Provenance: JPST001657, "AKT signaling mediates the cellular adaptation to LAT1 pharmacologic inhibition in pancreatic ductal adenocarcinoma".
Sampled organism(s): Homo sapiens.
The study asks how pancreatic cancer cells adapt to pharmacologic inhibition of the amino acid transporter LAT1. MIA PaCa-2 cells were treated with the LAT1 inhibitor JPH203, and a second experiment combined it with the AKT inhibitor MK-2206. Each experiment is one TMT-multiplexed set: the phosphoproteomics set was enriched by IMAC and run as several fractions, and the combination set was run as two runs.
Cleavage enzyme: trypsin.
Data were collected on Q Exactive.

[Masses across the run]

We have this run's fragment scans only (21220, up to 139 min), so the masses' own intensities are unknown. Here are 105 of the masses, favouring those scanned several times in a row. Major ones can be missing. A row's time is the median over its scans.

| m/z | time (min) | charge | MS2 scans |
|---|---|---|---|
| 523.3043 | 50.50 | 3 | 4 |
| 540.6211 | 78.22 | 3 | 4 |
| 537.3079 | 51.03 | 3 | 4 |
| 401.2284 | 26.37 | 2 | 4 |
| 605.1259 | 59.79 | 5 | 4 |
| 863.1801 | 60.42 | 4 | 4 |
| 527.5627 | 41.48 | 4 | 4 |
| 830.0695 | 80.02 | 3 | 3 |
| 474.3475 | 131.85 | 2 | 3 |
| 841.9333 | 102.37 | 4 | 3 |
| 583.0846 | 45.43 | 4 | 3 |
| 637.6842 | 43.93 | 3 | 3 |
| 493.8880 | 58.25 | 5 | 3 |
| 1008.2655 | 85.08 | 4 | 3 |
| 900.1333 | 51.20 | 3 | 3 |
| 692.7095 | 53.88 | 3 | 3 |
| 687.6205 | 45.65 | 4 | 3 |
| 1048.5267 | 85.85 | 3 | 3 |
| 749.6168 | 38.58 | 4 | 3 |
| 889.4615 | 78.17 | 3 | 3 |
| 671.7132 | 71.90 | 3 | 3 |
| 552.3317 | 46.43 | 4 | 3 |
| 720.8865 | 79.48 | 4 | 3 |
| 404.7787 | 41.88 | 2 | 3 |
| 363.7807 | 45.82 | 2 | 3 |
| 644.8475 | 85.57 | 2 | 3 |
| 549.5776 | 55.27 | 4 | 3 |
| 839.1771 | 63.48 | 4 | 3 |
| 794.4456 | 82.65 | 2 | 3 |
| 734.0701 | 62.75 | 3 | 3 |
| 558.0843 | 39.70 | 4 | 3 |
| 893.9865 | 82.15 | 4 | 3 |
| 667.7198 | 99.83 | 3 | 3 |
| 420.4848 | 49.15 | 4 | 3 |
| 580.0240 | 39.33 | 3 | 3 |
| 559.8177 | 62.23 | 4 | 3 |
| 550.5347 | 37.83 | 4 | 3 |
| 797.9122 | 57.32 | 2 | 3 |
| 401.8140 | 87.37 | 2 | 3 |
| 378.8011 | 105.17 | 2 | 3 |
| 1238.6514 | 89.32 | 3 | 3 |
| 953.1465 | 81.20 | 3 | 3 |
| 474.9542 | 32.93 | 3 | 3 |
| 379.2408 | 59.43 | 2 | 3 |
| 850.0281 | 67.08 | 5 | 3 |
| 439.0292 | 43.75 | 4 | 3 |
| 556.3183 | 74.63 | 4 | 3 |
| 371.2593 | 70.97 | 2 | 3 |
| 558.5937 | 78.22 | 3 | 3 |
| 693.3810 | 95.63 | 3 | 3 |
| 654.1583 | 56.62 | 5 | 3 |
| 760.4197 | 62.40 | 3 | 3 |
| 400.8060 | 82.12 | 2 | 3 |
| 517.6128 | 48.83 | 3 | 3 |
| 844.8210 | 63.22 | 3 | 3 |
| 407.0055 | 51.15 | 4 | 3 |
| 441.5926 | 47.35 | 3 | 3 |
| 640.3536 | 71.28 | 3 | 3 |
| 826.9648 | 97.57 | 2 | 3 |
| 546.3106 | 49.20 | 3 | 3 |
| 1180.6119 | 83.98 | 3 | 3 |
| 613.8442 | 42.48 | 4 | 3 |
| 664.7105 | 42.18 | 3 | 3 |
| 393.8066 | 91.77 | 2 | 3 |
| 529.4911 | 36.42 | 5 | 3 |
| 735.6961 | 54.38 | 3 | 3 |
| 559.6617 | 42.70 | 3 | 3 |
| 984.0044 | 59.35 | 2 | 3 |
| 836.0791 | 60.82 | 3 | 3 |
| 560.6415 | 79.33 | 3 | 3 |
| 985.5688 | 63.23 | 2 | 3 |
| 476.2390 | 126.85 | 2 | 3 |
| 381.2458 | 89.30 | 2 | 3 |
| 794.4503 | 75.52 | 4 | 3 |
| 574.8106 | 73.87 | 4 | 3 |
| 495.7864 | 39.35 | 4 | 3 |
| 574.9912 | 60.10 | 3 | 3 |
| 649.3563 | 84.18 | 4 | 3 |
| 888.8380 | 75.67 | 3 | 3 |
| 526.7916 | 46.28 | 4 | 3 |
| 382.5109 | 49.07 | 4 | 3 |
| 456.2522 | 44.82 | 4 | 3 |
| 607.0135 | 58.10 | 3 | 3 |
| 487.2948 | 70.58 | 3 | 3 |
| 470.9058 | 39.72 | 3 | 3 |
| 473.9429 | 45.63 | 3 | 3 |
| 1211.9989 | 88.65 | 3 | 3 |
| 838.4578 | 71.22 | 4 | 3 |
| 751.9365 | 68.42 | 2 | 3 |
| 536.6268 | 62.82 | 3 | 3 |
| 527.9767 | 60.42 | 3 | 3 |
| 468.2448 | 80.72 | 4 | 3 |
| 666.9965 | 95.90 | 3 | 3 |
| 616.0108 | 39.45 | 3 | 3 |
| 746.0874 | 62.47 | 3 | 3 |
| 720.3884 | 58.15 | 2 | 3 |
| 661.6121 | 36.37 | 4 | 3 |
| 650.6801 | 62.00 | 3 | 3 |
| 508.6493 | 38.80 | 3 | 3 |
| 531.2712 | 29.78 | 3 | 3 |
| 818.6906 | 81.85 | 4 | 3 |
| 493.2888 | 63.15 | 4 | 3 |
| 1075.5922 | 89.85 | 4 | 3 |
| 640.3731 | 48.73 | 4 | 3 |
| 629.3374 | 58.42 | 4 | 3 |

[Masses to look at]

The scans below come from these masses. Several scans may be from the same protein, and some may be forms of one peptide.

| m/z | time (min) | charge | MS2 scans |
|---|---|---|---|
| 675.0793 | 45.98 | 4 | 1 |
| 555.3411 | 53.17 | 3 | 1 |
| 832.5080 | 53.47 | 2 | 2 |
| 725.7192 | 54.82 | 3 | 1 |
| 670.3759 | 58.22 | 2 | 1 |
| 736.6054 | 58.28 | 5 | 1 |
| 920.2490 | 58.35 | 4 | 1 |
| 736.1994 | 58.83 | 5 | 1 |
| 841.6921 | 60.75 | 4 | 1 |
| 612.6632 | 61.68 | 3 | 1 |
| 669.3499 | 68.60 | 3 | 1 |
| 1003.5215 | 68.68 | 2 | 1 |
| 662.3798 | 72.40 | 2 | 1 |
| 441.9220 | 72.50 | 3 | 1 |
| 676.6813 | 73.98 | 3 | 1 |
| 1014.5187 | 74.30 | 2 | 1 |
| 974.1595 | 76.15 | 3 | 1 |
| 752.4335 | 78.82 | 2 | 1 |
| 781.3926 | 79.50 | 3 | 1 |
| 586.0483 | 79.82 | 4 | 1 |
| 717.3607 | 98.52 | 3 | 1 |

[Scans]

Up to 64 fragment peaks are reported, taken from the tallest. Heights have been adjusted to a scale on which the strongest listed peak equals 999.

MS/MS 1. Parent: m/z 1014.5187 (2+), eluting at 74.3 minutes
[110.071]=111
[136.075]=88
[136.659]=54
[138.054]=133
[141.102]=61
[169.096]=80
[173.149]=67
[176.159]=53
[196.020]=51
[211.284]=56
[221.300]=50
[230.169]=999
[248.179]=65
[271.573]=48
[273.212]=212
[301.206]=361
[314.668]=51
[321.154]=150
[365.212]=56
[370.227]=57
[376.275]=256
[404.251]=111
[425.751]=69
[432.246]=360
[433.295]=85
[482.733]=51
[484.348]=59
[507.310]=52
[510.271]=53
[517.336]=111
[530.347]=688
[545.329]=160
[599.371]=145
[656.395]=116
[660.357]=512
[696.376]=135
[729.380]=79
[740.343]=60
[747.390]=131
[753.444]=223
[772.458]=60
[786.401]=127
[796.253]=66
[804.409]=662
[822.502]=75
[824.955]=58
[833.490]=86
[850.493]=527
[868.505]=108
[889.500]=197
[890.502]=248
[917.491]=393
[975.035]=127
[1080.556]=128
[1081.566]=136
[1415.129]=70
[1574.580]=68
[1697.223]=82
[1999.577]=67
Call: [TMT6plex]-AMLDSGIYPPGS[Phospho]PGK[TMT6plex]
ID confidence: near certain, 99%
Fragment ions:
230.17  tag ion
530.35  y3+
804.41  b6+
850.49  y7-H3PO4+
660.36  b4+
917.49  b7+
301.21  b1+
432.25  b2+
376.28  y1+
753.44  y6-H3PO4+
273.21  a1+
889.50  a7+
545.33  b3+
599.37  y4-H3PO4+
1081.57  b8+ iso1
747.39  b5+
1080.56  b8+
786.40  b6-H2O+
656.40  y5-H3PO4+
517.34  a3+
404.25  a2+
136.08  imm. Y
433.30  y2+
729.38  b5-H2O+
425.75  y7-H3PO4++

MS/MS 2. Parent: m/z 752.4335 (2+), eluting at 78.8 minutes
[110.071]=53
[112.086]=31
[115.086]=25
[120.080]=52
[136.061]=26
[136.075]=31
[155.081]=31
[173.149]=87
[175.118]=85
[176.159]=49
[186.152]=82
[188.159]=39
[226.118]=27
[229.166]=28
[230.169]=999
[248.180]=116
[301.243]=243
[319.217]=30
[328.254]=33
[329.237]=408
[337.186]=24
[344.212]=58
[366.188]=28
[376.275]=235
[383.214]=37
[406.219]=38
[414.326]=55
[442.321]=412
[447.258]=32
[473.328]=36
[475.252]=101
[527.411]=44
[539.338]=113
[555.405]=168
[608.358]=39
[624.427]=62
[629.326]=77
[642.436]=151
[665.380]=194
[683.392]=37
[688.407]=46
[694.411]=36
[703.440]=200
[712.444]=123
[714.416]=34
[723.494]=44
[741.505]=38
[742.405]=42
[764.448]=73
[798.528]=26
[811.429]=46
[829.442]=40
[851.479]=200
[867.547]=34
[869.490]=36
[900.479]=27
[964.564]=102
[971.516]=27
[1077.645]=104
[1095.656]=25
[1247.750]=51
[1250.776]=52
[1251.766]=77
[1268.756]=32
Call: [TMT6plex]-VLISVGS[Phospho]YK[TMT6plex]
ID confidence: near certain, 99%
Fragment ions:
230.17  tag ion
442.32  b2+
329.24  b1+
301.24  a1+
376.28  y1+
703.44  precursor-H3PO4++
851.48  y6-H3PO4+
665.38  y4-H3PO4+
555.41  b3+
642.44  b4+
539.34  y2+
1077.65  y8-H3PO4+
964.56  y7-H3PO4+
764.45  y5-H3PO4+
624.43  b4-H2O+
414.33  a2+
527.41  a3+
723.49  b5-H2O+
608.36  y3-H3PO4+
741.51  b5+
867.55  b7-H3PO4+
136.08  imm. Y
798.53  b6+

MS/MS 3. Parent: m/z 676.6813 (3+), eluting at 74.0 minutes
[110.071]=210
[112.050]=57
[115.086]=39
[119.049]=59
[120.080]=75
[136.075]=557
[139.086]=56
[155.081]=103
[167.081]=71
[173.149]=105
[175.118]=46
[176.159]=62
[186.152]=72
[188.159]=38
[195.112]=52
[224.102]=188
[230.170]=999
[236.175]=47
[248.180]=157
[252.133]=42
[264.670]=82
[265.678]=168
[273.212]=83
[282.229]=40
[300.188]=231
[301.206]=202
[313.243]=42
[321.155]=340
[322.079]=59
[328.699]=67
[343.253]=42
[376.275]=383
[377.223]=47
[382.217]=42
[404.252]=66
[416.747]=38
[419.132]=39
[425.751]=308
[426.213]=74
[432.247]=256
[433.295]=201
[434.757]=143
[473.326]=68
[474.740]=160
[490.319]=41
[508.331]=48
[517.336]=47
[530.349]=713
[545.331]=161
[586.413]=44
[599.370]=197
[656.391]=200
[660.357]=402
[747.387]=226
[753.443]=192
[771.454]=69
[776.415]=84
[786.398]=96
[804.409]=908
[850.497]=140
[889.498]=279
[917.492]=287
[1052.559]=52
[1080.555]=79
The same neutral mass as scan 1, in a different charge state and at about the same time. Recurring here: that scan's b4+, b5+, b6+, b7+, b8+, y1+, y2+ and y3+.
Call: [TMT6plex]-AMLDSGIYPPGS[Phospho]PGK[TMT6plex]
ID confidence: near certain, 99%
Fragment ions:
230.17  tag ion
804.41  b6+
530.35  y3+
136.08  imm. Y
660.36  b4+
376.28  y1+
425.75  y7-H3PO4++
917.49  b7+
889.50  a7+
432.25  b2+
300.19  y4-H3PO4++
747.39  b5+
301.21  b1+
433.30  y2+
656.39  y5-H3PO4+
599.37  y4-H3PO4+
753.44  y6-H3PO4+
265.68  y3++
545.33  b3+
474.74  y7++
850.50  y7-H3PO4+
155.08  internal-PG
786.40  b6-H2O+
776.42  a6+
273.21  a1+
1080.56  b8+
426.21  y6++
328.70  y5-H3PO4++
404.25  a2+
322.08  internal-PGS[Phospho]
195.11  internal-PP
1052.56  a8+
517.34  a3+
377.22  y6-H3PO4++
252.13  internal-PPG
419.13  internal-PPGS[Phospho]

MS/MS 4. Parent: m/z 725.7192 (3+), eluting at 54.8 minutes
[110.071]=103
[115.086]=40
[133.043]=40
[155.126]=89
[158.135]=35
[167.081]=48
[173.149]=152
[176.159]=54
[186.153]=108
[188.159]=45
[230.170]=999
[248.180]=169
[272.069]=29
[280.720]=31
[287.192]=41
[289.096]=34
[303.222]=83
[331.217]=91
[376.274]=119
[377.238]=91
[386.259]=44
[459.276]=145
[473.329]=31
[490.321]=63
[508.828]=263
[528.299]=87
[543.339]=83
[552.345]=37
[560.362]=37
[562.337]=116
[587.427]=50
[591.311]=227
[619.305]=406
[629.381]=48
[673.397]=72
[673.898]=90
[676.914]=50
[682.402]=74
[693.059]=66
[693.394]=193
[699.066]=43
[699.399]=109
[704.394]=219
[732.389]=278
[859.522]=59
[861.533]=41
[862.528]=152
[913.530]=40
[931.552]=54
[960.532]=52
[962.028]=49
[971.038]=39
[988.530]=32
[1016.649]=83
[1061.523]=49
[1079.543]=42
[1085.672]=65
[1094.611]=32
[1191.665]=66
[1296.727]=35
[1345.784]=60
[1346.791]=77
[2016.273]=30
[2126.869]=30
Call: [TMT6plex]-TQC[Carbamidomethyl]IPYS[Phospho]PK[TMT6plex]GEK[TMT6plex]
ID confidence: near certain, 99%
Fragment ions:
230.17  tag ion
619.31  b3+
732.39  b4+
508.83  y5++
591.31  a3+
704.39  a4+
459.28  b2+
376.27  y1+
562.34  y3+
331.22  b1+
673.90  y8-H3PO4++ iso1
543.34  y6-H3PO4++
303.22  a1+
1016.65  y5+
1346.79  y8-H3PO4+ iso1
673.40  y8-H3PO4++
693.06  precursor-H3PO4+++
1085.67  y6-H3PO4+
1345.78  y8-H3PO4+
1061.52  b7-H3PO4+
133.04  imm. C(cam)

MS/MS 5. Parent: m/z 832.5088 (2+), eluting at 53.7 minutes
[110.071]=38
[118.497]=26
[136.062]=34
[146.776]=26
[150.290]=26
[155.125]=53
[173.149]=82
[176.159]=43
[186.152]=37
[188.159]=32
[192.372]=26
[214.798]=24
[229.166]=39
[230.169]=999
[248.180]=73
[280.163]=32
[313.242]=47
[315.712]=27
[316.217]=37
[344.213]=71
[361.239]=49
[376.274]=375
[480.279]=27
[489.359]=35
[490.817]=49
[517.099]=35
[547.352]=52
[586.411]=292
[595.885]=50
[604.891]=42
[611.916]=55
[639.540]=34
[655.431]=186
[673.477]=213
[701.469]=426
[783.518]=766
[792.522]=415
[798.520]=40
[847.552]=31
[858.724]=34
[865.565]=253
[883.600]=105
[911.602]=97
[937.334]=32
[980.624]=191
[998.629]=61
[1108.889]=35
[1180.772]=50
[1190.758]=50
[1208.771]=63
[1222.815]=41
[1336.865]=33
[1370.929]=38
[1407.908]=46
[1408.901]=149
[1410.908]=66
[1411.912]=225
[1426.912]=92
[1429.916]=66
Call: [TMT6plex]-NK[TMT6plex]PLS[Phospho]PIK[TMT6plex]
ID confidence: near certain, 99%
Fragment ions:
230.17  tag ion
783.52  precursor-H3PO4++
701.47  b2+
376.27  y1+
586.41  y3+
865.57  y6-H3PO4+
673.48  a2+
980.62  b5-H3PO4+
655.43  y4-H3PO4+
911.60  b4+
344.21  b1+
611.92  y7-H3PO4++
1190.76  b7-H3PO4+
595.89  b7-H3PO4++
490.82  b5-H3PO4++
1222.82  y7-H3PO4+
798.52  b3+
316.22  a1+
489.36  y2+

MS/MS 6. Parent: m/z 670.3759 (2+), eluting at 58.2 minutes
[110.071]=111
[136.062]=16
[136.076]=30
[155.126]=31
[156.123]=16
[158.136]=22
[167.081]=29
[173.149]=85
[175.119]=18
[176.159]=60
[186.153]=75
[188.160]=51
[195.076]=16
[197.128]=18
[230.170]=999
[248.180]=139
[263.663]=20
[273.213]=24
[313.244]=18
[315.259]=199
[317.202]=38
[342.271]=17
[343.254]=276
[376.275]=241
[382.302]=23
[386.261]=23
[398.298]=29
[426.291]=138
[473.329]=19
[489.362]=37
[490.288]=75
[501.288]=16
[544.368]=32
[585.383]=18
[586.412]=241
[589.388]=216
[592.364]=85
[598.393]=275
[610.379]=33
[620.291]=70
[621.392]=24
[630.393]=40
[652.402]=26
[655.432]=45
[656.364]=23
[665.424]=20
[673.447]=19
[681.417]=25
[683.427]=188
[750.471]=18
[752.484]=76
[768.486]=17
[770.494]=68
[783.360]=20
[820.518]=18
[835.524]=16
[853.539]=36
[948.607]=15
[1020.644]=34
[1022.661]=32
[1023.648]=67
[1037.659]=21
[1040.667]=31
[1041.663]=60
Call: [TMT6plex]-LM[Oxidation]PS[Phospho]PLK[TMT6plex]
ID confidence: near certain, 99%
Fragment ions:
230.17  tag ion
343.25  b1+
586.41  y3+
376.28  y1+
315.26  a1+
426.29  b2-CH4SO+
752.48  y5-H3PO4+
490.29  b2+
655.43  y4-H3PO4+
489.36  y2+
621.39  precursor-H3PO4++
656.36  b4-H3PO4+

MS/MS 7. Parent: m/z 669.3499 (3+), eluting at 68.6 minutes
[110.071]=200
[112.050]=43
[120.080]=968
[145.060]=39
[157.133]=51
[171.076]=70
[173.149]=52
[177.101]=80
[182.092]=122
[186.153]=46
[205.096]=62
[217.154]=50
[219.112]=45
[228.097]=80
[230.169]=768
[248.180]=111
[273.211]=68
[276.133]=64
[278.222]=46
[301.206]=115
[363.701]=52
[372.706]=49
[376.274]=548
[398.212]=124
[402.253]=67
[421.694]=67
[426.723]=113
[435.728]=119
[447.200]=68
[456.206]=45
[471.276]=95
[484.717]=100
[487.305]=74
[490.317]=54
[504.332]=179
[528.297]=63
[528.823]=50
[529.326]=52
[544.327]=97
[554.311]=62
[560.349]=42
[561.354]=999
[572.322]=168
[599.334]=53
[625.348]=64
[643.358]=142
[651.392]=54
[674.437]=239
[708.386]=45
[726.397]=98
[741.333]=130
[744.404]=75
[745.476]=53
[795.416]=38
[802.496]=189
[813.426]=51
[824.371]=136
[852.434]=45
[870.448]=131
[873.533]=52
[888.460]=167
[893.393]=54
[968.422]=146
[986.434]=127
Call: [TMT6plex]-ATS[Phospho]TATSGFAGAIGQK[TMT6plex]
ID confidence: likely, 75%
Other candidates: [TMT6plex]-ATST[Phospho]ATSGFAGAIGQK[TMT6plex] [long shot, 25%]
These differ only in where the modification sits.
Fragment ions (top candidate):
561.35  y3+
120.08  imm. F
230.17  tag ion
376.27  y1+
674.44  y4+
802.50  y6+
504.33  y2+
572.32  b4-H3PO4+
888.46  b8-H3PO4+
968.42  b8-H2O+
643.36  b5-H3PO4+
824.37  b6-H2O+
741.33  b5+
986.43  b8+
301.21  b1+
544.33  y3-NH3+
471.28  b3-H3PO4+
177.10  internal-GF-CO
744.40  b6-H3PO4+
487.31  y2-NH3+
273.21  a1+
402.25  b2+
276.13  internal-GFA
205.10  internal-GF
745.48  y5+
873.53  y7+
219.11  internal-FA
145.06  internal-SG

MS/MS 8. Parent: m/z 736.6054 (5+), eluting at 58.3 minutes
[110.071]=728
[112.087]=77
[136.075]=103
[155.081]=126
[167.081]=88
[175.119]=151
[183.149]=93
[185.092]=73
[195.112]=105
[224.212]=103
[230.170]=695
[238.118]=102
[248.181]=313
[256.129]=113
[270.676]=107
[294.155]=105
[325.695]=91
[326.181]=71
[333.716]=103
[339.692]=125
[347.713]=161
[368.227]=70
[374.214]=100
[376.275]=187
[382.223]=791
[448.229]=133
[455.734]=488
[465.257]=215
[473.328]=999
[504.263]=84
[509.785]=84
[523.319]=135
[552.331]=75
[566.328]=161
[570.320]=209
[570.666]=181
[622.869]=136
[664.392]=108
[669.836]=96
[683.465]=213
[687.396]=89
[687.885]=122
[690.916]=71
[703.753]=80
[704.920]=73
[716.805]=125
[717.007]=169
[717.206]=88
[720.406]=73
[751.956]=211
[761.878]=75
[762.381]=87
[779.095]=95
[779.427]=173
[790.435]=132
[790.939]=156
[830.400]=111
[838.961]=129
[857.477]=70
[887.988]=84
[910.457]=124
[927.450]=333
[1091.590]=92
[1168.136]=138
Call: [TMT6plex]-GPRPGS[Phospho]PSALLPGPGRPPPPPTK[TMT6plex]PPETEAQR isolated at M+2
ID confidence: very likely, 90%
Fragment ions:
382.22  b6-H3PO4++
230.17  tag ion
927.45  y8+
465.26  internal-PGPGR
779.43  y20+++ iso1
347.71  b5++
566.33  b10-H3PO4++
790.94  y12++ iso1
175.12  y1+
1168.14  y20++
622.87  b11-H3PO4++
523.32  b3-NH3+
790.44  y12++
838.96  y13++
256.13  internal-PSA
830.40  y7+
270.68  b3++
238.12  internal-PSA-H2O
374.21  y3+
779.10  y20+++
509.79  b9-H3PO4++
112.09  imm. R-NH3

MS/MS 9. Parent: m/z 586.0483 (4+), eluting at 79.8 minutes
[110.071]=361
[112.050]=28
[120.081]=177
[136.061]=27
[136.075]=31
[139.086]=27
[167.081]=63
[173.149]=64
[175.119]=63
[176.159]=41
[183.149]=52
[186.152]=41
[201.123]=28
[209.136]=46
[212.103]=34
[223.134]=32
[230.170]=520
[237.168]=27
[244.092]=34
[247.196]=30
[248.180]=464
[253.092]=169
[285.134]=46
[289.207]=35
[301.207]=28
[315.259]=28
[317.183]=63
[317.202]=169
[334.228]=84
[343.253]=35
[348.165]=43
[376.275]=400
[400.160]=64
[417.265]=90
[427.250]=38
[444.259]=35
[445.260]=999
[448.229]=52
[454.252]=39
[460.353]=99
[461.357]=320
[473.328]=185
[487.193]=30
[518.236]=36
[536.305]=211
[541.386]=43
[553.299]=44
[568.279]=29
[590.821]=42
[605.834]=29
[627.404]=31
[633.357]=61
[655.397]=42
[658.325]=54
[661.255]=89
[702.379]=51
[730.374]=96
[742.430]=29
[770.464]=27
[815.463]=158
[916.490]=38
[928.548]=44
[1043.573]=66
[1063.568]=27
Call: [TMT6plex]-SQPLSSSFHDILS[Phospho]PC[Carbamidomethyl]K[TMT6plex]
ID confidence: near certain, 99%
Fragment ions:
445.26  b2+
230.17  tag ion
376.28  y1+
110.07  imm. H
536.31  y2+
120.08  imm. F
317.20  b1+
253.09  internal-HD
815.46  y5-H3PO4+
417.27  a2+
1043.57  y7-H3PO4+
400.16  internal-FHD
317.18  y3++
633.36  y3+
658.33  b10++
702.38  y4-H3PO4+
285.13  internal-FH
928.55  y6-H3PO4+
590.82  y8-H3PO4++
655.40  b4+
916.49  b7+
427.25  b2-H2O+
289.21  a1+
627.40  a4+
487.19  internal-SFHD
742.43  b5+
201.12  internal-LS
1063.57  b8+

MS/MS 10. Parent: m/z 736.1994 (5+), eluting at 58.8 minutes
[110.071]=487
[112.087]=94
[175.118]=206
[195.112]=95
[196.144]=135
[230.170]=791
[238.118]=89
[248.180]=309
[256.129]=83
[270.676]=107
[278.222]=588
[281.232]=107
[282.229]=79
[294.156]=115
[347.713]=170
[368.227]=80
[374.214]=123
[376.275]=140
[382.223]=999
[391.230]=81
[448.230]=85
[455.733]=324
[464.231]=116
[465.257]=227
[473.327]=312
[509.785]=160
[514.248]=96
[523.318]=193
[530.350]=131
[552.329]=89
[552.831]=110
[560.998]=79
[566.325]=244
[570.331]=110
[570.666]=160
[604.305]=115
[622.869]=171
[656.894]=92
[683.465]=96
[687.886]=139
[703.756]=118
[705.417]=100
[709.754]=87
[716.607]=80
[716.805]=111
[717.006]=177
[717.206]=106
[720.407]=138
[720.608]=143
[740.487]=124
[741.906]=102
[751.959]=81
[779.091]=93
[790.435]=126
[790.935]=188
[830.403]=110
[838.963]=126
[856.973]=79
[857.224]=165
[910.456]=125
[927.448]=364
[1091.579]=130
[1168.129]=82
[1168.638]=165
Call: [TMT6plex]-GPRPGS[Phospho]PSALLPGPGRPPPPPTK[TMT6plex]PPETEAQR
ID confidence: very likely, 85%
Other candidates: [TMT6plex]-GPRPGSPS[Phospho]ALLPGPGRPPPPPTK[TMT6plex]PPETEAQR [long shot, 5%]
These differ only in where the modification sits.
Fragment ions (top candidate):
382.22  b6-H3PO4++
230.17  tag ion
927.45  y8+
566.33  b10-H3PO4++
465.26  internal-PGPGR
175.12  y1+
523.32  b3-NH3+
790.94  y12++ iso1
717.01  precursor-H3PO4^5 iso2
622.87  b11-H3PO4++
347.71  b5++
1168.64  y20++ iso1
509.79  b9-H3PO4++
790.44  y12++
838.96  y13++
374.21  y3+
464.23  y8++
604.31  y5+
716.81  precursor-H3PO4^5 iso1
830.40  y7+
270.68  b3++
717.21  precursor-H3PO4^5 iso3
741.91  y11++
514.25  b8-H2O++
112.09  imm. R-NH3
779.09  y20+++
238.12  internal-PSA-H2O
256.13  internal-PSA
1168.13  y20++
716.61  precursor-H3PO4^5

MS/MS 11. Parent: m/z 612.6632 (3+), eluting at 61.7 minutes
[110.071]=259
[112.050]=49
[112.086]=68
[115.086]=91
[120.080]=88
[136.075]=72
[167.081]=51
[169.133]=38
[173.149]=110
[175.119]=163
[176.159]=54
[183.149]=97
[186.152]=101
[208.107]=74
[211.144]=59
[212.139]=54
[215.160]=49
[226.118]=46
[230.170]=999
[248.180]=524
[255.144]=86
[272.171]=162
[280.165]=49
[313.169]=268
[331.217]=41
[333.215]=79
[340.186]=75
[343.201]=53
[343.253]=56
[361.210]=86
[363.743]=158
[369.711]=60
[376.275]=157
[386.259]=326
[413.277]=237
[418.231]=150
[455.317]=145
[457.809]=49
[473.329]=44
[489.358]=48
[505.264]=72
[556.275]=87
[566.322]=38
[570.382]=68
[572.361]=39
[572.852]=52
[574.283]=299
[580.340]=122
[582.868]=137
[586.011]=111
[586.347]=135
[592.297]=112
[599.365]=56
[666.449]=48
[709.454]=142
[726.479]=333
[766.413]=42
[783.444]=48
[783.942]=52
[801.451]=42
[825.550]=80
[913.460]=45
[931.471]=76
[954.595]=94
Call: [TMT6plex]-MGSS[Phospho]PLEVPK[TMT6plex]PR
ID confidence: very likely, 90%
Fragment ions:
230.17  tag ion
726.48  y4+
574.28  b4-H3PO4+
413.28  y5++
175.12  y1+
272.17  y2+
363.74  y4++
418.23  b2+
709.45  y4-NH3+
582.87  y8++
954.60  y6+
361.21  b1+
255.14  y2-NH3+
825.55  y5+
333.22  a1+
340.19  internal-PLE
505.26  b3+
112.09  imm. R-NH3
913.46  b7-H3PO4+

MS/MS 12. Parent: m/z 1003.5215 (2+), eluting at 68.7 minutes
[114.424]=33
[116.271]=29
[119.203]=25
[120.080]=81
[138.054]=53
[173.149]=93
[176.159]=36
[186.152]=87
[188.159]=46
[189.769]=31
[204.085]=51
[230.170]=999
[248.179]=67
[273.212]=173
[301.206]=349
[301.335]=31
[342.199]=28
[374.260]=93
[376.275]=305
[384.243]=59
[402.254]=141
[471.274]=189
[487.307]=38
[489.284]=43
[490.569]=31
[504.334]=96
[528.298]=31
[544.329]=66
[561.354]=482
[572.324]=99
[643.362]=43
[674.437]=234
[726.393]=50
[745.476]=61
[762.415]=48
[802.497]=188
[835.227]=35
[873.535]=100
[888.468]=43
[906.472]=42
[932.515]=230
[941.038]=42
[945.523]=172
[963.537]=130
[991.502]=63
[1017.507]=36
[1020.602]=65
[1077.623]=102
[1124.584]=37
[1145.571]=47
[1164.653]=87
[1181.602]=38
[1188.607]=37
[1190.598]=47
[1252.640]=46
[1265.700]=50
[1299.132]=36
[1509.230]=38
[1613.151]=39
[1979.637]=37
Call: [TMT6plex]-ATST[Phospho]ATSGFAGAIGQK[TMT6plex]
ID confidence: very likely, 90%
Other candidates: [TMT6plex]-ATS[Phospho]TATSGFAGAIGQK[TMT6plex] [long shot, 5%]
These differ only in where the modification sits.
Fragment ions (top candidate):
230.17  tag ion
561.35  y3+
301.21  b1+
376.28  y1+
674.44  y4+
471.27  b3-H2O+
802.50  y6+
273.21  a1+
402.25  b2+
1077.62  y9+
873.54  y7+
572.32  b4-H3PO4+
504.33  y2+
374.26  a2+
1164.65  y10+
120.08  imm. F
544.33  y3-NH3+
1020.60  y8+
745.48  y5+
384.24  b2-H2O+
1265.70  y11+
489.28  b3+
888.47  b8-H3PO4+
643.36  b5-H3PO4+
487.31  y2-NH3+

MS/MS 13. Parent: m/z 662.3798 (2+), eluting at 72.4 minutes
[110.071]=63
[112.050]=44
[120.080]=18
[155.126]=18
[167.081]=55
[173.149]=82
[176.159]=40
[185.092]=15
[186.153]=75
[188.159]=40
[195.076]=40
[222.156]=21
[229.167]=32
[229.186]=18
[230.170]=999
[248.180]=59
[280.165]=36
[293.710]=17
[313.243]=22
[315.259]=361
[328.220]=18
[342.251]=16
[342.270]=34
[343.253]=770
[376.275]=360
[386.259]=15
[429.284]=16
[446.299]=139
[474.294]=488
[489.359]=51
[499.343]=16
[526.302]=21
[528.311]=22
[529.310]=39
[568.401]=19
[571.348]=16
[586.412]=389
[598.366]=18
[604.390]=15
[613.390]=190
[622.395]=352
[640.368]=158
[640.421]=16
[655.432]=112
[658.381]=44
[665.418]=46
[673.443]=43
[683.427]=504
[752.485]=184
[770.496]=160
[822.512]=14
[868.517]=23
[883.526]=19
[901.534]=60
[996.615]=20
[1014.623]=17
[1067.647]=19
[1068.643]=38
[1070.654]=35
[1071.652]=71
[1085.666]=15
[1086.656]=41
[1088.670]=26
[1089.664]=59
Against scan 6, this peptide measures about 15.99 Da lighter. Shared peaks include that scan's b1+, y1+, y2+ and y3+. Moved by the same mass: that scan's b2+ to 474.29.
Call: [TMT6plex]-LMPS[Phospho]PLK[TMT6plex]
ID confidence: near certain, 99%
Fragment ions:
230.17  tag ion
343.25  b1+
474.29  b2+
586.41  y3+
315.26  a1+
376.28  y1+
613.39  precursor-H3PO4++
752.49  y5-H3PO4+
640.37  b4-H3PO4+
446.30  a2+
655.43  y4-H3PO4+
489.36  y2+
568.40  y3-H2O+
883.53  y6-H3PO4+
328.22  y4-H3PO4++
571.35  b3+

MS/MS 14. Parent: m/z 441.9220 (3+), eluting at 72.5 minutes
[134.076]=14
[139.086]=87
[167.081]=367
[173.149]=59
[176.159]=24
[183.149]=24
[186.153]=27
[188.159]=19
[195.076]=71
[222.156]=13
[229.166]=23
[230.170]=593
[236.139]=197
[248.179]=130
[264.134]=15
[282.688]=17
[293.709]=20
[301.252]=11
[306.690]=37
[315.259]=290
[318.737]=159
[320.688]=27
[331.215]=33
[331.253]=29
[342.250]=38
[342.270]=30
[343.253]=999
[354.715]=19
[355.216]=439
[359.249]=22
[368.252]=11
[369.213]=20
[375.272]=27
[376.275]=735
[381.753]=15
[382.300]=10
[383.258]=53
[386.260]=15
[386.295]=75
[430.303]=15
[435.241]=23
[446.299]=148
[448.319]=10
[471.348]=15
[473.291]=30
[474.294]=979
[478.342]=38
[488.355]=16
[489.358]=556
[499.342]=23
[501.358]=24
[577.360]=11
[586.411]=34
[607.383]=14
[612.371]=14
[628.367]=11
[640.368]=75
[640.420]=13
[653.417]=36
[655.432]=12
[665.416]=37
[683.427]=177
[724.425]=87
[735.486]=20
Same neutral mass as scan 13, in a different charge state and at about the same time. Recurring here: that scan's b1+, b2+, y1+, y2+ and y3+.
Call: [TMT6plex]-LMPS[Phospho]PLK[TMT6plex]
ID confidence: near certain, 99%
Fragment ions:
343.25  b1+
474.29  b2+
376.28  y1+
230.17  tag ion
489.36  y2+
315.26  a1+
446.30  a2+
640.37  b4-H3PO4+
586.41  y3+
359.25  y1-NH3+
293.71  y3++
471.35  y2-H2O+
655.43  y4-H3PO4+

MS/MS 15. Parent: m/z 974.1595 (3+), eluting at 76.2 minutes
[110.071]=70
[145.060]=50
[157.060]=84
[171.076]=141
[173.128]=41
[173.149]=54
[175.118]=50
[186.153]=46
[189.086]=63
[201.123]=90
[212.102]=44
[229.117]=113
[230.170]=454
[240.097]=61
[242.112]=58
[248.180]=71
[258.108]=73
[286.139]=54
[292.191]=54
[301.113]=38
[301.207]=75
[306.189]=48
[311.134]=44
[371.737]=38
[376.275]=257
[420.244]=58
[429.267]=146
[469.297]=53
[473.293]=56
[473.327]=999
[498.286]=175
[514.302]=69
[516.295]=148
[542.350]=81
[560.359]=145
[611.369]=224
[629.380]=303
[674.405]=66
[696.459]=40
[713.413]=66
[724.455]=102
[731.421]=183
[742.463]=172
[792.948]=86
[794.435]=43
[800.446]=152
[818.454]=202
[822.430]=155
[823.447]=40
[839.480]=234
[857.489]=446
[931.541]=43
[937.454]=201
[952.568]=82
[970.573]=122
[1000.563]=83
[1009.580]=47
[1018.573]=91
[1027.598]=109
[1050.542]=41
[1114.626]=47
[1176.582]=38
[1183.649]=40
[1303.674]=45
Call: [TMT6plex]-AQSLIDLGSS[Phospho]SSTSSTASLSGNSPK[TMT6plex]
ID confidence: long shot, 25%
Other candidates: [TMT6plex]-AQSLIDLGSSSSTSS[Phospho]TASLSGNSPK[TMT6plex] [long shot, 15%]; [TMT6plex]-AQSLIDLGSSSS[Phospho]TSSTASLSGNSPK[TMT6plex] [long shot, 10%]; [TMT6plex]-AQSLIDLGSSSSTS[Phospho]STASLSGNSPK[TMT6plex] [long shot, 10%]; another sequence or form [toss-up, 40%]
These differ only in where the modification sits.
Fragment ions (top candidate):
473.33  y2+
230.17  tag ion
857.49  b6+
629.38  b4+
376.28  y1+
839.48  b6-H2O+
611.37  b4-H2O+
818.45  y6+
731.42  y5+
498.29  b3-H2O+
742.46  b5+
800.45  y6-H2O+
516.30  b3+
429.27  b2+
560.36  y3+
171.08  internal-ST-H2O
970.57  b7+
229.12  internal-ID
1027.60  b8+
724.46  b5-H2O+
1018.57  y8+
201.12  internal-SL
1000.56  y8-H2O+
952.57  b7-H2O+
542.35  y3-H2O+
301.21  b1+
674.41  y4+
713.41  y5-H2O+
189.09  internal-ST
286.14  internal-DLG
145.06  internal-GS
1114.63  b9+
1009.58  b8-H2O+
931.54  y7+
173.13  internal-SL-CO
1183.65  b10-H3PO4+

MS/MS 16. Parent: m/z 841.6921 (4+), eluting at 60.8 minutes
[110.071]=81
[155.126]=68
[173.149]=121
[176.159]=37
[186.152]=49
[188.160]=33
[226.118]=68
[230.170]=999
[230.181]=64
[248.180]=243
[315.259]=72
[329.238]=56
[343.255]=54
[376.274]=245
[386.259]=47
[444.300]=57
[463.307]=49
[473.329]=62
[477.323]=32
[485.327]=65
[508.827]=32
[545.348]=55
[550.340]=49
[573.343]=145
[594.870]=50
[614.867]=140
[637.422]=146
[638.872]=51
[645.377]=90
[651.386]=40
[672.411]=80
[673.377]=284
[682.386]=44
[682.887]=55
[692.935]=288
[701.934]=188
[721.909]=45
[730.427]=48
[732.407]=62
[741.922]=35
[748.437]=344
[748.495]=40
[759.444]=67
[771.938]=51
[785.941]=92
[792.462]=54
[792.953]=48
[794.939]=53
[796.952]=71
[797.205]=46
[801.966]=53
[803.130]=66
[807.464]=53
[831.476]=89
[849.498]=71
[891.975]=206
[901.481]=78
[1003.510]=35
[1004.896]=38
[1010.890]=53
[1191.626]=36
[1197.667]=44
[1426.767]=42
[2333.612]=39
Call: none found

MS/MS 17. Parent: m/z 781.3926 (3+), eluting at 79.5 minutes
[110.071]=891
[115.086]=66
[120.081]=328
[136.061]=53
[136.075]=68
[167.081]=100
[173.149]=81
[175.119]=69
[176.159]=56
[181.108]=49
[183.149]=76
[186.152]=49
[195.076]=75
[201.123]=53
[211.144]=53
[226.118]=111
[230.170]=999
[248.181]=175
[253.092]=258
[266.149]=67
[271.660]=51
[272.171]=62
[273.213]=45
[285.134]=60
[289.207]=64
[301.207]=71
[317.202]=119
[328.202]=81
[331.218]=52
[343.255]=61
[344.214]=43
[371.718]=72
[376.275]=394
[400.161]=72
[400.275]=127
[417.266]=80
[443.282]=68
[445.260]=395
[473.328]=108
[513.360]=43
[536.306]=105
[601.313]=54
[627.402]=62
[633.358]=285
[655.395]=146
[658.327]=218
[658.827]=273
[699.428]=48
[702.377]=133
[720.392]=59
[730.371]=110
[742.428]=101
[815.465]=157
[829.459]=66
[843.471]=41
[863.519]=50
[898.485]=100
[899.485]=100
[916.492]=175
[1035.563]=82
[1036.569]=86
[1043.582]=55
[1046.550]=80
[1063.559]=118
Call: [TMT6plex]-SQPLSSSFHDILS[Phospho]PC[Carbamidomethyl]K[TMT6plex] isolated at M+1
ID confidence: near certain, 99%
Fragment ions:
230.17  tag ion
110.07  imm. H
445.26  b2+
376.28  y1+
120.08  imm. F
633.36  y3+
658.83  b10++ iso1
253.09  internal-HD
658.33  b10++
916.49  b7+
815.47  y5-H3PO4+
655.40  b4+
702.38  y4-H3PO4+
317.20  b1+
1063.56  b8+
226.12  internal-QP
536.31  y2+
742.43  b5+
899.49  b7-H2O+ iso1
898.49  b7-H2O+
1036.57  a8+ iso1
1035.56  a8+
417.27  a2+
183.15  internal-PL-CO
400.16  internal-FHD
829.46  b6+
289.21  a1+
627.40  a4+
285.13  internal-FH
1043.58  y7-H3PO4+
211.14  internal-PL
201.12  internal-LS

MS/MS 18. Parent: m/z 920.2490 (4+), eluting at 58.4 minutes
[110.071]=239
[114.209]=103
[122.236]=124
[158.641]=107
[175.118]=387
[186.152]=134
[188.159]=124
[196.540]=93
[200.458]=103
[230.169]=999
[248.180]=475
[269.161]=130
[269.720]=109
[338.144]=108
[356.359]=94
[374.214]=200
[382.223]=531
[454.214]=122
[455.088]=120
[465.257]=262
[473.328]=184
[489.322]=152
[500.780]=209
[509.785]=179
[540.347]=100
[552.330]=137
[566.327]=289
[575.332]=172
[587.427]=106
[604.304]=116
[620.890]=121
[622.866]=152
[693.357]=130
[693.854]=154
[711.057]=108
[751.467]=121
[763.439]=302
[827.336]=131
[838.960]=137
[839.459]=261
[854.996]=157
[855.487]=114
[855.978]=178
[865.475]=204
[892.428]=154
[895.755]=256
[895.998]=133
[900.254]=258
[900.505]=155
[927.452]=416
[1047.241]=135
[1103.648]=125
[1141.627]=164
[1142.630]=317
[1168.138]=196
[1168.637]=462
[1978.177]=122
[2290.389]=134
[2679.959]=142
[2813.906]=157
Call: [TMT6plex]-GPRPGS[Phospho]PSALLPGPGRPPPPPTK[TMT6plex]PPETEAQR isolated at M+1
ID confidence: very likely, 90%
Fragment ions:
230.17  tag ion
382.22  b6-H3PO4++
1168.64  y20++ iso1
927.45  y8+
175.12  y1+
763.44  b6-H3PO4+
566.33  b10-H3PO4++
465.26  internal-PGPGR
839.46  y13++ iso1
374.21  y3+
1168.14  y20++
509.79  b9-H3PO4++
855.00  b16-H3PO4++
622.87  b11-H3PO4++
838.96  y13++
604.30  y5+
540.35  b3+

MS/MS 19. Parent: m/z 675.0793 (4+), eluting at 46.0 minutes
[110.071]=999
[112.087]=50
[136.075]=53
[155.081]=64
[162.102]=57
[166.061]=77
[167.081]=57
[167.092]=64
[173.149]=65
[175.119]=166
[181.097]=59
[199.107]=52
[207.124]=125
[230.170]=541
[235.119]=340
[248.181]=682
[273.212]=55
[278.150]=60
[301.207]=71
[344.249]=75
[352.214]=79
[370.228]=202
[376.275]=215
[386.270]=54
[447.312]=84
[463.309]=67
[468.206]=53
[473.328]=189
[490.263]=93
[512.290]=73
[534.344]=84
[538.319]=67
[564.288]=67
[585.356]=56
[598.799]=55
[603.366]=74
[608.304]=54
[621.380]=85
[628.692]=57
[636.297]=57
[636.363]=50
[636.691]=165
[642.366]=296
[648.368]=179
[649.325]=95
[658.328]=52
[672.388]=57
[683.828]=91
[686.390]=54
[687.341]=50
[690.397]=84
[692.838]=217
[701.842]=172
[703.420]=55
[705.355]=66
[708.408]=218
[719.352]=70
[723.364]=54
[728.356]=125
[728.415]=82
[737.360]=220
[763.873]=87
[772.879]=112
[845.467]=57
Call: [TMT6plex]-YRPGYSSSS[Phospho]TSAAMPHSSSAK[TMT6plex]
ID confidence: toss-up, 40%
Other candidates: [TMT6plex]-YRPGYSSSSTS[Phospho]AAMPHSSSAK[TMT6plex] [long shot, 20%]; [TMT6plex]-YRPGYS[Phospho]SSSTSAAMPHSSSAK[TMT6plex] [long shot, 5%]; [TMT6plex]-YRPGYSS[Phospho]SSTSAAMPHSSSAK[TMT6plex] [long shot, 5%]; another sequence or form [long shot, 30%]
These differ only in where the modification sits.
Fragment ions (top candidate):
110.07  imm. H
230.17  tag ion
708.41  y5+
692.84  b11-H3PO4++
376.28  y1+
728.36  b12-H3PO4++
649.33  b10-H3PO4++
763.87  b13-H3PO4++
621.38  y4+
690.40  y5-H2O+
447.31  y2+
534.34  y3+
603.37  y4-H2O+
564.29  b8++
845.47  y6+
598.80  b9-H3PO4++
136.08  imm. Y
112.09  imm. R-NH3

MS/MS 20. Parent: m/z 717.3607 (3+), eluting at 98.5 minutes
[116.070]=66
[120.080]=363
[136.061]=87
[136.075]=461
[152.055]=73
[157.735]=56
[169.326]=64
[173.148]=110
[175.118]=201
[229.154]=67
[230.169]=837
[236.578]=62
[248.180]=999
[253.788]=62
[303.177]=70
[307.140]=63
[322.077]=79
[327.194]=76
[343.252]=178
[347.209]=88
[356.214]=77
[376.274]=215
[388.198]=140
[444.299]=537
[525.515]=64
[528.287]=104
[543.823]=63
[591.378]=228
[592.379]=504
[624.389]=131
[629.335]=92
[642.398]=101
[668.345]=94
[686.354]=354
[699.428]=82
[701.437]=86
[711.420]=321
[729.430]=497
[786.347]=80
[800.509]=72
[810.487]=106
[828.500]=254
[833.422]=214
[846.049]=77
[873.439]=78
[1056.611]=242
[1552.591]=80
Call: [TMT6plex]-LTPTSVLDYFGTGS[Phospho]VQR
ID confidence: very likely, 85%
Other candidates: [TMT6plex]-LTPTSVLDYFGT[Phospho]GSVQR [long shot, 15%]
These differ only in where the modification sits.
Fragment ions (top candidate):
230.17  tag ion
444.30  b2+
729.43  b5+
136.08  imm. Y
120.08  imm. F
686.35  y7-H3PO4+
711.42  b5-H2O+
828.50  b6+
1056.61  b8+
833.42  y8-H3PO4+
175.12  y1+
343.25  b1+
624.39  b4-H2O+
810.49  b6-H2O+
528.29  y5-H3PO4+
642.40  b4+
629.34  y6-H3PO4+
701.44  a5+
303.18  y2+

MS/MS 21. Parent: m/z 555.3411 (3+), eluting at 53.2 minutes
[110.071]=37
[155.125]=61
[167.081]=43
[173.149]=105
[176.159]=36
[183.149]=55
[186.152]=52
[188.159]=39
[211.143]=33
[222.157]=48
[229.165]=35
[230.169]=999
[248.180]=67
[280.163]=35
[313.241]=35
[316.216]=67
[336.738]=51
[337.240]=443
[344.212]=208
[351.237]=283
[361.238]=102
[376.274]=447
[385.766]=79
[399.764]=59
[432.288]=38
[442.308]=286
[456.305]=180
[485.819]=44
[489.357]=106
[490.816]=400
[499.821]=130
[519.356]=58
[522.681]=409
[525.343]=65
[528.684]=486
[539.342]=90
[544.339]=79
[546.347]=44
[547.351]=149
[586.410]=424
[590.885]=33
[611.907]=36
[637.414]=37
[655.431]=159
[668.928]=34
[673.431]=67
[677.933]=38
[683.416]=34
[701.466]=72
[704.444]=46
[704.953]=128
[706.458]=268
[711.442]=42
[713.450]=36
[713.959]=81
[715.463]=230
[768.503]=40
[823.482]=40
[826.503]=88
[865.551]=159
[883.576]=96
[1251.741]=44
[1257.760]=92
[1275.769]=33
Same neutral mass as scan 5, at another charge. Shared peaks include scan 5's b1+, b2+, y1+, y2+ and y3+.
Call: [TMT6plex]-NK[TMT6plex]PLS[Phospho]PIK[TMT6plex]
ID confidence: near certain, 99%
Fragment ions:
230.17  tag ion
376.27  y1+
586.41  y3+
522.68  precursor-H3PO4+++
490.82  b5-H3PO4++
351.24  b2++
344.21  b1+
456.31  b4++
655.43  y4-H3PO4+
489.36  y2+
539.34  b6-H3PO4++
701.47  b2+
316.22  a1+
399.76  b3++

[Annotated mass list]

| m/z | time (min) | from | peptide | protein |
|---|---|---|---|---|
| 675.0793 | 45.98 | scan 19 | [TMT6plex]-YRPGYSSSS[Phospho]TSAAMPHSSSAK[TMT6plex] (only a guess) | ZDHHC5, if the peptide is right |
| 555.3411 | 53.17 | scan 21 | [TMT6plex]-NK[TMT6plex]PLS[Phospho]PIK[TMT6plex] | RFC1 |
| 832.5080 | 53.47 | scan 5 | [TMT6plex]-NK[TMT6plex]PLS[Phospho]PIK[TMT6plex] | RFC1 |
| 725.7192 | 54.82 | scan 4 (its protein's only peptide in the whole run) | [TMT6plex]-TQC[Carbamidomethyl]IPYS[Phospho]PK[TMT6plex]GEK[TMT6plex] | TAF1D (rests on one peptide) |
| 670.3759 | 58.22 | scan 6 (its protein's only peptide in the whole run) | [TMT6plex]-LM[Oxidation]PS[Phospho]PLK[TMT6plex] | KIF18A (rests on one peptide) |
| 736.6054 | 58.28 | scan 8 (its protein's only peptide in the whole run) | [TMT6plex]-GPRPGS[Phospho]PSALLPGPGRPPPPPTK[TMT6plex]PPETEAQR isolated at M+2 | RPUSD1 (rests on one peptide) |
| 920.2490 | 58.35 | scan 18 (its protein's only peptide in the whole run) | [TMT6plex]-GPRPGS[Phospho]PSALLPGPGRPPPPPTK[TMT6plex]PPETEAQR isolated at M+1 | RPUSD1 (rests on one peptide) |
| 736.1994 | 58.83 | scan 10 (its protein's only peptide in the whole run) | [TMT6plex]-GPRPGS[Phospho]PSALLPGPGRPPPPPTK[TMT6plex]PPETEAQR (site uncertain) | RPUSD1 (rests on one peptide) |
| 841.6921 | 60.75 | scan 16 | not assigned | - |
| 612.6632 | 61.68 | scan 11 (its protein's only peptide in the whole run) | [TMT6plex]-MGSS[Phospho]PLEVPK[TMT6plex]PR | MTMR14 (rests on one peptide) |
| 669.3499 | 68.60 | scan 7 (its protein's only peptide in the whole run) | [TMT6plex]-ATS[Phospho]TATSGFAGAIGQK[TMT6plex] (site uncertain) | HSD17B4 (rests on one peptide) |
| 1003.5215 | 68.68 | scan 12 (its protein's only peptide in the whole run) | [TMT6plex]-ATST[Phospho]ATSGFAGAIGQK[TMT6plex] (site uncertain) | HSD17B4 (rests on one peptide) |
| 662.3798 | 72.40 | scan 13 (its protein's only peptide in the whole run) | [TMT6plex]-LMPS[Phospho]PLK[TMT6plex] | KIF18A (rests on one peptide) |
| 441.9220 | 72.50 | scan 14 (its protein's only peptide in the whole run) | [TMT6plex]-LMPS[Phospho]PLK[TMT6plex] | KIF18A (rests on one peptide) |
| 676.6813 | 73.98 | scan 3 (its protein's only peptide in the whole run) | [TMT6plex]-AMLDSGIYPPGS[Phospho]PGK[TMT6plex] | SNAPIN (rests on one peptide) |
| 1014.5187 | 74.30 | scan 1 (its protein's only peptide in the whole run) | [TMT6plex]-AMLDSGIYPPGS[Phospho]PGK[TMT6plex] | SNAPIN (rests on one peptide) |
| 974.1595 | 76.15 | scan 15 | [TMT6plex]-AQSLIDLGSS[Phospho]SSTSSTASLSGNSPK[TMT6plex] (only a guess) | ITSN2, if the peptide is right |
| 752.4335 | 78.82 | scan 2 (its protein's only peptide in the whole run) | [TMT6plex]-VLISVGS[Phospho]YK[TMT6plex] | SMCR8 (rests on one peptide) |
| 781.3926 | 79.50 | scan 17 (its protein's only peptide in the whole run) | [TMT6plex]-SQPLSSSFHDILS[Phospho]PC[Carbamidomethyl]K[TMT6plex] isolated at M+1 | LIAT1 (rests on one peptide) |
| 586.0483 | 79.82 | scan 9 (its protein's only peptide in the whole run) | [TMT6plex]-SQPLSSSFHDILS[Phospho]PC[Carbamidomethyl]K[TMT6plex] | LIAT1 (rests on one peptide) |
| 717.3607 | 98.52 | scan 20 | [TMT6plex]-LTPTSVLDYFGTGS[Phospho]VQR (site uncertain) | RFC1 |

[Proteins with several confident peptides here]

- Scans 5, 20 and 21: 2 peptides of Replication factor C subunit 1 (RFC1, P35251). These scans cover residues 152-176 of its 1148 residues.